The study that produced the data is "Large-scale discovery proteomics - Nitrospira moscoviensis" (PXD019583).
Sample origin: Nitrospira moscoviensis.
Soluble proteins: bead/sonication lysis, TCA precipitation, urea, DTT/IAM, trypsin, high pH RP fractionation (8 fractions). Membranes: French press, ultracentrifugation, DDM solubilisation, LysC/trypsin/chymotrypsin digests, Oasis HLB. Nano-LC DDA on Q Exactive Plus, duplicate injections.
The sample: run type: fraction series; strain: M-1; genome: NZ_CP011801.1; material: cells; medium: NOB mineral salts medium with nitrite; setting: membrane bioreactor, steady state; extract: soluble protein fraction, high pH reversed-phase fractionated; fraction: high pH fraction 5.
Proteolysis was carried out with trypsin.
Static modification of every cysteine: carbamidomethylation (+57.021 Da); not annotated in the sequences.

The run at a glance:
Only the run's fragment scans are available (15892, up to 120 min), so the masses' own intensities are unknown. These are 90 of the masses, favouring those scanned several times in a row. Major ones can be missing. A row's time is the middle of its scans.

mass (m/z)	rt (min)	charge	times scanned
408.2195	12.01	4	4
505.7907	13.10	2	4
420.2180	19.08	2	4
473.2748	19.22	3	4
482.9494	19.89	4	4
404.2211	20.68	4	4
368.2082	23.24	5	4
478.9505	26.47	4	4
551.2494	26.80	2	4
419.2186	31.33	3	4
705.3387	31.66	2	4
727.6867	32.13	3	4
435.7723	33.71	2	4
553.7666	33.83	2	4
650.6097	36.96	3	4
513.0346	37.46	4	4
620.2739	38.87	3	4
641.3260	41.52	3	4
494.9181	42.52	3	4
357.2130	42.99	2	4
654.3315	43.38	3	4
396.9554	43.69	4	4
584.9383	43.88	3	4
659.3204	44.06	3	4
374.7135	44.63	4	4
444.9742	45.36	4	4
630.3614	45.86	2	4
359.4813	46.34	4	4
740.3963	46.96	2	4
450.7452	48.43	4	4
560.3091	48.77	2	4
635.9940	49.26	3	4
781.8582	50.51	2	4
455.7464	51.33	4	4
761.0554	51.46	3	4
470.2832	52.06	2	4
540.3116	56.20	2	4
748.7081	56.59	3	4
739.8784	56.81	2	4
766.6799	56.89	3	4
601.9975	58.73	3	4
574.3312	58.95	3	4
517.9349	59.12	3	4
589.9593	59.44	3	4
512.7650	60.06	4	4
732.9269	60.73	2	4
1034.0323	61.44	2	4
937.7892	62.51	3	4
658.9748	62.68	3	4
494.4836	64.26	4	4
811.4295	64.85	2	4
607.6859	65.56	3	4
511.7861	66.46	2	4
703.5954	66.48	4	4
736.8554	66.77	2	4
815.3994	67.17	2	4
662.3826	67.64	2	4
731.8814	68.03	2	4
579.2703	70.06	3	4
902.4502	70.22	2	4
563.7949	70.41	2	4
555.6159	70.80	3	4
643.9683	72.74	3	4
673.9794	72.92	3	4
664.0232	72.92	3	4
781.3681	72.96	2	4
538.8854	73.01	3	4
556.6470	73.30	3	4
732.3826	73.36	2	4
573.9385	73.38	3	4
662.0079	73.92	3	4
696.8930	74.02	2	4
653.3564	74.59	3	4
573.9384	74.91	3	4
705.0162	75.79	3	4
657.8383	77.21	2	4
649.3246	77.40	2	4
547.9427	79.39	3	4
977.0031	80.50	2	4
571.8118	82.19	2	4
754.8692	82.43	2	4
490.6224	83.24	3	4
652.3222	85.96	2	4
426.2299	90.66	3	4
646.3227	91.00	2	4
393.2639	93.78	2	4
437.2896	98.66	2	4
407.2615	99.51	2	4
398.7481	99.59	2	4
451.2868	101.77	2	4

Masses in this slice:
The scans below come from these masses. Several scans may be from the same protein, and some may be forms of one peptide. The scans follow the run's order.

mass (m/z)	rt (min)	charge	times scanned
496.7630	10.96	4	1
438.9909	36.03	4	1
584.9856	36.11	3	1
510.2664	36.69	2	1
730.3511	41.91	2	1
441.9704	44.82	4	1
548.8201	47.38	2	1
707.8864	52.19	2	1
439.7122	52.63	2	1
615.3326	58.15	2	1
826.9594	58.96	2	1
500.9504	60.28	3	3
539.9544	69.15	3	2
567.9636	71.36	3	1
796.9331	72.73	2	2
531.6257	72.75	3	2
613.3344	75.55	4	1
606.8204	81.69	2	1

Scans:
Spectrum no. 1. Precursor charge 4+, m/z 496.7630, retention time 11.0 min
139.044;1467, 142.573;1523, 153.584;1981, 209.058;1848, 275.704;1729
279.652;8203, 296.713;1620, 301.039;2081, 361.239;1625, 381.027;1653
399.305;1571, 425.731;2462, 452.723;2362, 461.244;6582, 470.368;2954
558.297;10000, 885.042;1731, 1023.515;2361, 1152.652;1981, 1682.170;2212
Annotated peaks: none made
Proposed peptides: not identified

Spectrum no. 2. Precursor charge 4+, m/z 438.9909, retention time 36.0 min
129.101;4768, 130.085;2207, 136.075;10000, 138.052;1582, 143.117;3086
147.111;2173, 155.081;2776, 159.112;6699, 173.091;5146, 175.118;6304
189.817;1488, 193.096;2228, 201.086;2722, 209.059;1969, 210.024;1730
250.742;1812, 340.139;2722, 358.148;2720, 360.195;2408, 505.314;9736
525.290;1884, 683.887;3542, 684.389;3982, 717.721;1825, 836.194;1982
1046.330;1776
Annotated peaks:
175.118 y1 +R
130.085 y3(3+) +GR
505.314 y9(2+)
683.887 y12(2+) +GYH
201.086 b2 +AE
173.091 a2
358.148 internal GYH
136.075 Imm-Y
684.389 y12(2+) isotope
Proposed peptides:
  AESVGYHPQVILAGRR [90%]

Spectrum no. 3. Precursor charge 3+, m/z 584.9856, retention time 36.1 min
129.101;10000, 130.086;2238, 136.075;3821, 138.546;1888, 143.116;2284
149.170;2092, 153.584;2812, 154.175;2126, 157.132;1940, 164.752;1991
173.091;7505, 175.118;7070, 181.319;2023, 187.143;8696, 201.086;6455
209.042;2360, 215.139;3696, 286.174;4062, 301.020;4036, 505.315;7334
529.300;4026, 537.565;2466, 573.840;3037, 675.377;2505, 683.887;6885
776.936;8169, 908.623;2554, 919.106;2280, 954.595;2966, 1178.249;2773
The same neutral mass as scan 2, in a different charge state and at about the same time. Shared peaks include scan 2's b2, y1, y9(2+) and y12(2+).
Annotated peaks:
175.118 y1 +R
505.315 y9(2+)
573.840 y10(2+) +H
683.887 y12(2+) +GY
776.936 y14(2+) +SV
201.086 b2 +AE
675.377 y12-NH3(2+)
173.091 a2
136.075 Imm-Y
Proposed peptides:
  AESVGYHPQVILAGRR [90%]

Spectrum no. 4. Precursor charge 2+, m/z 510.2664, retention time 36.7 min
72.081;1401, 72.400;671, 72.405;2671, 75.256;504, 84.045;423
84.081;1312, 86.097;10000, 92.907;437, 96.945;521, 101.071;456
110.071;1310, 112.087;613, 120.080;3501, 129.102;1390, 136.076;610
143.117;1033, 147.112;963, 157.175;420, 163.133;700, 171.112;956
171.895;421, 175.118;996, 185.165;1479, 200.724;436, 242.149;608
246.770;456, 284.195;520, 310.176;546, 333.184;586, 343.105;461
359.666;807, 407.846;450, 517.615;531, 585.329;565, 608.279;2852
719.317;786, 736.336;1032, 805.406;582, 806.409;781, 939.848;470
Annotated peaks:
175.118 y1 +R
333.184 y3 +TG
608.279 y6 +GSM
736.336 y7 +Q
171.112 b2 +GL
284.195 b3 +L
359.666 y7-H2O(2+)
143.117 a2
242.149 internal LQ
84.045 Imm-Q-NH3
86.097 Imm-L/I
101.071 Imm-Q
112.087 Imm-R-NH3
Proposed peptides:
  GLLQGSMTGR [99%]

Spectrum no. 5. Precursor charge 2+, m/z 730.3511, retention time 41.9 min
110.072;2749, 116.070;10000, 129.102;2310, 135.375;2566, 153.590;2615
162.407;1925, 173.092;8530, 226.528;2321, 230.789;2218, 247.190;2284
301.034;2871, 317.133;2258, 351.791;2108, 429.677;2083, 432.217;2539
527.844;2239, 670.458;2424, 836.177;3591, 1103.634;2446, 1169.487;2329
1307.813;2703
Annotated peaks:
116.070 y1 +P
173.092 y2 +G
110.072 Imm-H
Proposed peptides:
  HKCLSVFVNDSGP [55%]

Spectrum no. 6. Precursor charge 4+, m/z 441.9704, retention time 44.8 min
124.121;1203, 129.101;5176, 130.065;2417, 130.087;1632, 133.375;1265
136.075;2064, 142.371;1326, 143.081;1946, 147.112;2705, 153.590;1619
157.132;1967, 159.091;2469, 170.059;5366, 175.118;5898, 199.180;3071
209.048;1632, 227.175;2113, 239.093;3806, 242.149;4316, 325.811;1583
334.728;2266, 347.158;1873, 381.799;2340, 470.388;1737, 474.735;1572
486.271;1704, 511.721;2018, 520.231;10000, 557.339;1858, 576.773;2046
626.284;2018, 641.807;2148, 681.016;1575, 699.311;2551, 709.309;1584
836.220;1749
Annotated peaks:
175.118 y1 +R
626.284 y5
520.231 y8(2+) +PCR
347.158 y8(3+)
576.773 y9(2+) +L
143.081 b2 +AA
511.721 y8-NH3(2+)
Proposed peptides:
  AALLDELPCRPGCHR [90%]

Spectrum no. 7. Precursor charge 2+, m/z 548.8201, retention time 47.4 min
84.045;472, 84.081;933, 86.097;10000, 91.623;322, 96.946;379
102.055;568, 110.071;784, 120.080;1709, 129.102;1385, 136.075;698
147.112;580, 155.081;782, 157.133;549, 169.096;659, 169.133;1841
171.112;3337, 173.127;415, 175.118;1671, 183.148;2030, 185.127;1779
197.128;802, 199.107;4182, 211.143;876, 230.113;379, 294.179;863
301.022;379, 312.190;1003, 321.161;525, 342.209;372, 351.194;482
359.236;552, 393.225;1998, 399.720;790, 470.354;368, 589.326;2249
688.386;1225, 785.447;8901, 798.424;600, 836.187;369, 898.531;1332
Annotated peaks:
175.118 y1 +R
359.236 y3 +LA
589.326 y5 +TE
785.447 y7 +PV
393.225 y7(2+)
898.531 y8 +L
199.107 b2 +TP
312.190 b3 +L
342.209 y3-NH3
294.179 b3-H2O
171.112 a2
157.133 internal LA-CO
169.133 internal PV-CO
183.148 internal PL-CO
185.127 internal LA
197.128 internal PV
211.143 internal PL
84.045 Imm-E-H2O
86.097 Imm-L/I
102.055 Imm-E
Proposed peptides:
  TPLPVTELAR [99%]

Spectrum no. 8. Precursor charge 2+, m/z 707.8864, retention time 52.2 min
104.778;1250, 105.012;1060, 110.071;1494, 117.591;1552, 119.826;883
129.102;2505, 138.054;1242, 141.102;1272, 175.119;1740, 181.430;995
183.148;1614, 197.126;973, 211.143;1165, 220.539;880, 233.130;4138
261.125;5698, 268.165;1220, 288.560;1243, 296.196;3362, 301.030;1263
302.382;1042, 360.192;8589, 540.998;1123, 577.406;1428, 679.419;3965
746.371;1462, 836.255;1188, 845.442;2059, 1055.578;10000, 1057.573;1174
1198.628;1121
Annotated peaks:
175.119 y1 +R
746.371 y6
845.442 y7 +V
1055.578 y9 +PI
261.125 b2 +M(+15.99)L
360.192 b3 +V
197.126 b2-CH4SO
296.196 b3-CH4SO
233.130 a2
183.148 internal PI-CO
211.143 internal PI
Proposed peptides:
  M(+15.99)LVPIVVEQTNR [90%]

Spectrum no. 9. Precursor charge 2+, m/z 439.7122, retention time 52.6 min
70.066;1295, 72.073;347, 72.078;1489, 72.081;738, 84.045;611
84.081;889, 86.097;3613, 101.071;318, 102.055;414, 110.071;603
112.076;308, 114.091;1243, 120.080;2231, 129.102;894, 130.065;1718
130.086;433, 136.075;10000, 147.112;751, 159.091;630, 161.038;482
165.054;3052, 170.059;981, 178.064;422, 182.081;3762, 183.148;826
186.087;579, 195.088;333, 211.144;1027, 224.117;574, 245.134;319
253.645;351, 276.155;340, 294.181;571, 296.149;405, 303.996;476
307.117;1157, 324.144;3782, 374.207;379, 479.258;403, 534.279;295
Annotated peaks:
147.112 y1 +K
276.155 y2 +E
129.102 y1-H2O
130.086 y1-NH3
84.045 Imm-E-H2O
84.081 Imm-K-NH3
102.055 Imm-E
Proposed peptides:
  TSEEREK [90%]

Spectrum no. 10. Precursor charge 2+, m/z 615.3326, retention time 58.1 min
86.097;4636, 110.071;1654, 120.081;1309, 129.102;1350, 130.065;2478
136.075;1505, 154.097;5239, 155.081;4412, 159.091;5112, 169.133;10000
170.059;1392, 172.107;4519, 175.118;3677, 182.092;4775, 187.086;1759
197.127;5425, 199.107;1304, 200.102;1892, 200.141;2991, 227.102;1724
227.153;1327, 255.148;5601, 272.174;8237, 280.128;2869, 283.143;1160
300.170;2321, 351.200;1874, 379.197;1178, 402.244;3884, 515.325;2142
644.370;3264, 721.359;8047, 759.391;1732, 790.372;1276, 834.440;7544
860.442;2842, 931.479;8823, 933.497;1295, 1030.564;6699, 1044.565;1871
Annotated peaks:
175.118 y1 +R
402.244 y3 +IN
721.359 y6 +GFD
834.440 y7 +I
1030.564 y9 +PV
200.102 b2 +QA
182.092 b2-H2O
280.128 b3-NH3
379.197 b4-NH3
172.107 a2
86.097 Imm-L/I
120.081 Imm-F
Proposed peptides:
  QAPVIGFDINR [99%]

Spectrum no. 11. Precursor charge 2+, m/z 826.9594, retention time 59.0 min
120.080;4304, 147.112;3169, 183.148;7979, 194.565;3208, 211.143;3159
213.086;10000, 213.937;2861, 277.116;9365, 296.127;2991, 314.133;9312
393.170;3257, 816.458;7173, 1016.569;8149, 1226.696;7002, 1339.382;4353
Annotated peaks:
147.112 y1 +K
816.458 y8
1016.569 y10 +TV
1226.696 y12 +PI
211.143 b2 +IP
183.148 a2
213.086 internal PD
314.133 internal PDT
Proposed peptides:
  IPDTPITVGQAQTAIK [90%]

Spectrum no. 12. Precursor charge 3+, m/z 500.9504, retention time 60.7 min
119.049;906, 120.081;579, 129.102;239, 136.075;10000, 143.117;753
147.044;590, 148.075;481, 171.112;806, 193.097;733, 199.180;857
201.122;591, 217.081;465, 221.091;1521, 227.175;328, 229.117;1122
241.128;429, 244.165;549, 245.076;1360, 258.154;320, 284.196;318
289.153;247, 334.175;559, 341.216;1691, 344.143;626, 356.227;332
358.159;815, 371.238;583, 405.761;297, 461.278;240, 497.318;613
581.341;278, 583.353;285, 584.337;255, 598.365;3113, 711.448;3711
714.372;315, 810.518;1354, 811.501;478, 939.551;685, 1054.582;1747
Annotated peaks:
244.165 y2 +PK
341.216 y3 +P
171.112 y3(2+)
497.318 y4 +R
598.365 y5 +T
711.448 y6 +I
356.227 y6(2+)
810.518 y7 +V
405.761 y7(2+)
939.551 y8 +E
1054.582 y9 +D
584.337 y10(2+) +I
221.091 b2 +YG
334.175 b3 +L
129.102 y1-H2O
581.341 y5-NH3
461.278 y8-H2O(2+)
193.097 a2
199.180 internal LI-CO
201.122 internal ID-CO
217.081 internal DE-CO
227.175 internal LI
229.117 internal ID
245.076 internal DE
258.154 internal TR
284.196 internal GLI
344.143 internal DEV
358.159 internal IDE
371.238 internal ITR
136.075 Imm-Y
Proposed peptides:
  YGLIDEVITRPPK [99%]

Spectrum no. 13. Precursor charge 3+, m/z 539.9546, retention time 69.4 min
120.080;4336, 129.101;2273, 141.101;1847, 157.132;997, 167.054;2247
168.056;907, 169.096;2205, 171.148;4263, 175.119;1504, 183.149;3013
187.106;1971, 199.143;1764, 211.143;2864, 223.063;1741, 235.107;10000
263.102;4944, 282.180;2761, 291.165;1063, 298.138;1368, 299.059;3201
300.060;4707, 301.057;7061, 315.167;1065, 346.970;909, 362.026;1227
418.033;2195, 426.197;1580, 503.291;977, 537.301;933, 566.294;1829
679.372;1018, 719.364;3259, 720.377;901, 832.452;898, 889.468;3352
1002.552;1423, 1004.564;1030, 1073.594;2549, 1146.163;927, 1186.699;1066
Annotated peaks:
175.119 y1 +R
503.291 y4 +EAK
719.364 y6 +SE
832.452 y7 +I
889.468 y8 +G
1002.552 y9 +L
1073.594 y10 +A
537.301 y10(2+)
263.102 b2 +DF
235.107 a2
282.180 internal APL
120.080 Imm-F
Proposed peptides:
  DFAPLALGISEEAKR selected as M+1 [90%]

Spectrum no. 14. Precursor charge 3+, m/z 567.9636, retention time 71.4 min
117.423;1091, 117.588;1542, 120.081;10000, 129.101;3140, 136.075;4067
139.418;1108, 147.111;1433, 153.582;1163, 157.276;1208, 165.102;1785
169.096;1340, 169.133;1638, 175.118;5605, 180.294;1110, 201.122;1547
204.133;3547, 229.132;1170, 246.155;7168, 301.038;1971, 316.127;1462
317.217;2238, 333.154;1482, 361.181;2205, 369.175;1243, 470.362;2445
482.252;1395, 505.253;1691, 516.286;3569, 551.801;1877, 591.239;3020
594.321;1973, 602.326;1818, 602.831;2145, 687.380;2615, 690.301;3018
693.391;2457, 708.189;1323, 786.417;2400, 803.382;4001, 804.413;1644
Annotated peaks:
175.118 y1 +R
246.155 y2 +A
361.181 y3 +D
591.239 y5 +DD
690.301 y6 +V
803.382 y7 +L
786.417 b7
Proposed peptides:
  MKDLANILLVDDDAR [99%]

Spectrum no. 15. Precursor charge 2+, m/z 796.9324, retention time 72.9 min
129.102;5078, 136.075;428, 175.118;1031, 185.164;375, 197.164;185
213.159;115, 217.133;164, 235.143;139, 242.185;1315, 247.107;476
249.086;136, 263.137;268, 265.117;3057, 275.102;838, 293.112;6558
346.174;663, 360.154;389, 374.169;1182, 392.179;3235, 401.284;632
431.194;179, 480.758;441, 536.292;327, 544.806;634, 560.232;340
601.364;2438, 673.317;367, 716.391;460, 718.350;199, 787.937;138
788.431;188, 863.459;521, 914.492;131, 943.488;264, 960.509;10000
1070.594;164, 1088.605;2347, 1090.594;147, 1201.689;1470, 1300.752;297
Annotated peaks:
175.118 y1 +R
401.284 y3 +LL
601.364 y5 +AE
716.391 y6 +D
863.459 y7 +F
960.509 y8 +P
480.758 y8(2+)
1088.605 y9 +K
544.806 y9(2+)
1201.689 y10 +I
1300.752 y11 +V
293.112 b2 +EY
392.179 b3 +V
943.488 y8-NH3
1070.594 y9-H2O
536.292 y9-NH3(2+)
275.102 b2-H2O
374.169 b3-H2O
265.117 a2
185.164 internal VI-CO
213.159 internal VI
235.143 internal YV-CO
242.185 internal IK
263.137 internal YV
360.154 internal PFD
431.194 internal PFDA
560.232 internal PFDAE
673.317 internal PFDAEL
136.075 Imm-Y
Proposed peptides:
  EYVIKPFDAELLR [99%]

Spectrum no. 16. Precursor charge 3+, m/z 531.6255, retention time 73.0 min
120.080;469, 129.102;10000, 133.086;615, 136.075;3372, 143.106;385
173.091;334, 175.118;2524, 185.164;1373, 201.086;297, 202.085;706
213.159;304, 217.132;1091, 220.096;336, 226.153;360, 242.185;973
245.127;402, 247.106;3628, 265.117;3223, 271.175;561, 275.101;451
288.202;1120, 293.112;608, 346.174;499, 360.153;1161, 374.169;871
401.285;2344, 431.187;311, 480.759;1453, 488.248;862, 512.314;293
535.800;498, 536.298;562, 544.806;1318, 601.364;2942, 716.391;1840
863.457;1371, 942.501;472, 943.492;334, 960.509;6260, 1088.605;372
Same neutral mass as scan 15, in a different charge state and at about the same time. Recurring here: that scan's y3, y5, y6, y7, y8, y8(2+), y9 and y9(2+).
Annotated peaks:
175.118 y1 +R
288.202 y2 +L
401.285 y3 +L
601.364 y5 +AE
716.391 y6 +D
863.457 y7 +F
960.509 y8 +P
480.759 y8(2+)
1088.605 y9 +K
544.806 y9(2+)
293.112 b2 +EY
271.175 y2-NH3
512.314 y4-H2O
942.501 y8-H2O
943.492 y8-NH3
535.800 y9-H2O(2+)
536.298 y9-NH3(2+)
275.101 b2-H2O
374.169 b3-H2O
265.117 a2
173.091 internal AE-CO
185.164 internal VI-CO
201.086 internal AE
213.159 internal VI
217.132 internal PF-CO
226.153 internal KP
242.185 internal IK
245.127 internal PF
360.153 internal PFD
431.187 internal PFDA
488.248 internal KPFD
120.080 Imm-F
136.075 Imm-Y
Proposed peptides:
  EYVIKPFDAELLR [99%]

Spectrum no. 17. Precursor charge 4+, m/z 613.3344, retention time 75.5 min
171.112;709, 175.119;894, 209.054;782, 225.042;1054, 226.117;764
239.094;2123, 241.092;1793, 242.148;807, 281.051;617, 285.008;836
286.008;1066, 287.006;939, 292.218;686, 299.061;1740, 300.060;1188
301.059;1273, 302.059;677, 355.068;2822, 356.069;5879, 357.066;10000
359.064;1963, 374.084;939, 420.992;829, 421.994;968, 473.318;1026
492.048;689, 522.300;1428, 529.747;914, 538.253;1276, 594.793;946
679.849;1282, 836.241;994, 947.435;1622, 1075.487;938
Annotated peaks:
473.318 y4
947.435 y8
1075.487 y9 +Q
538.253 y9(2+)
594.793 y10(2+) +L
679.849 y12(2+) +GL
529.747 y9-NH3(2+)
Proposed peptides:
  LKDPQAGVALVGLLQDEDDAVRK [60%]

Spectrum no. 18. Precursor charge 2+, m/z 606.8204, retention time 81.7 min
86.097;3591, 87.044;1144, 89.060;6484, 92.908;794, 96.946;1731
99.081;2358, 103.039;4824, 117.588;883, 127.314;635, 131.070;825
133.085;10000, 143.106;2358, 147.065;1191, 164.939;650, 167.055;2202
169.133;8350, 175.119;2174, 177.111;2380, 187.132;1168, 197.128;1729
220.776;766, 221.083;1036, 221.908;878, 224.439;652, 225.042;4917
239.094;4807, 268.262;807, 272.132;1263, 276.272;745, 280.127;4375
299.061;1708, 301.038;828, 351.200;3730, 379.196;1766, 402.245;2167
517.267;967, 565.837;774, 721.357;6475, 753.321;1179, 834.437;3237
Against scan 10, this peptide measures about 17.02 Da lighter. The peaks in common include scan 10's y1, y3, y6 and y7.
Annotated peaks:
175.119 y1 +R
402.245 y3 +IN
517.267 y4 +D
721.357 y6 +GF
834.437 y7 +I
280.127 b3 +(-17.03)-QAP
379.196 b4 +V
272.132 y2-NH3
351.200 a4
86.097 Imm-L/I
Proposed peptides:
  (-17.03)-QAPVIGFDINR [99%]

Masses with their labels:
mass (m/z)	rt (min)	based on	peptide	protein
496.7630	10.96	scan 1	unknown	-
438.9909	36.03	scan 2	AESVGYHPQVILAGRR	UDP-glucose/GDP-mannose dehydrogenase family protein (A0A0K2GGL3)
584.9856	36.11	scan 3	AESVGYHPQVILAGRR	UDP-glucose/GDP-mannose dehydrogenase family protein (A0A0K2GGL3)
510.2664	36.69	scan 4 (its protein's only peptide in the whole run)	GLLQGSMTGR	Type IV pilus assembly protein PilO (A0A0K2GFL7) (rests on one peptide)
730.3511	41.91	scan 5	HKCLSVFVNDSGP (uncertain)	Response regulatory domain-containing protein (A0A0K2GHK2), if the peptide is right
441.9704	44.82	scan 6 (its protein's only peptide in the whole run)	AALLDELPCRPGCHR	YkgJ family cysteine cluster protein (A0A0K2GIM8) (rests on one peptide)
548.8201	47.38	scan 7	TPLPVTELAR	ppdK
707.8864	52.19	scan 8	M(+15.99)LVPIVVEQTNR	clpP
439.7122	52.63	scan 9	TSEEREK	ppdK
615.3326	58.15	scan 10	QAPVIGFDINR	UDP-glucose/GDP-mannose dehydrogenase family protein (A0A0K2GGL3)
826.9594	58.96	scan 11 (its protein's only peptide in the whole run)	IPDTPITVGQAQTAIK	Uncharacterized protein (A0A0K2GA87) (rests on one peptide)
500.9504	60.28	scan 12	YGLIDEVITRPPK	clpP
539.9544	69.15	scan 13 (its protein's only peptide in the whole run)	DFAPLALGISEEAKR selected as M+1	Type IV pilus assembly protein PilO (A0A0K2GFL7) (rests on one peptide)
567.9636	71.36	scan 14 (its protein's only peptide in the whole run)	MKDLANILLVDDDAR	histidine kinase (A0A0K2GDT8) (rests on one peptide)
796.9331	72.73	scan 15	EYVIKPFDAELLR	Response regulatory domain-containing protein (A0A0K2GHK2)
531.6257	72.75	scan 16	EYVIKPFDAELLR	Response regulatory domain-containing protein (A0A0K2GHK2)
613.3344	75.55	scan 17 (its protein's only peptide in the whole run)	LKDPQAGVALVGLLQDEDDAVRK (uncertain)	HEAT repeat domain-containing protein (A0A0K2GIV6), if the peptide is right (rests on one peptide)
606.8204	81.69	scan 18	(-17.03)-QAPVIGFDINR	UDP-glucose/GDP-mannose dehydrogenase family protein (A0A0K2GGL3)

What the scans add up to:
- Scans 2, 3, 10 and 18: 2 peptides of UDP-glucose/GDP-mannose dehydrogenase family protein (NITMOv2_3370, A0A0K2GGL3). These scans cover residues 28-38 and 272-287 of its 431 residues.
- Scans 4 and 13: 2 peptides of Type IV pilus assembly protein PilO (NITMOv2_3361, A0A0K2GFL7). These scans cover residues 84-98 and 121-130 of its 190 residues.
- Scans 7 and 9: 2 peptides of Pyruvate, phosphate dikinase (ppdK, A0A0K2GF53). These scans cover residues 291-300 and 601-607 of its 935 residues.
- Scans 8 and 12: 2 peptides of ATP-dependent Clp protease proteolytic subunit (clpP, A0A0K2G6Z7). These scans cover residues 1-12 and 182-194 of its 210 residues.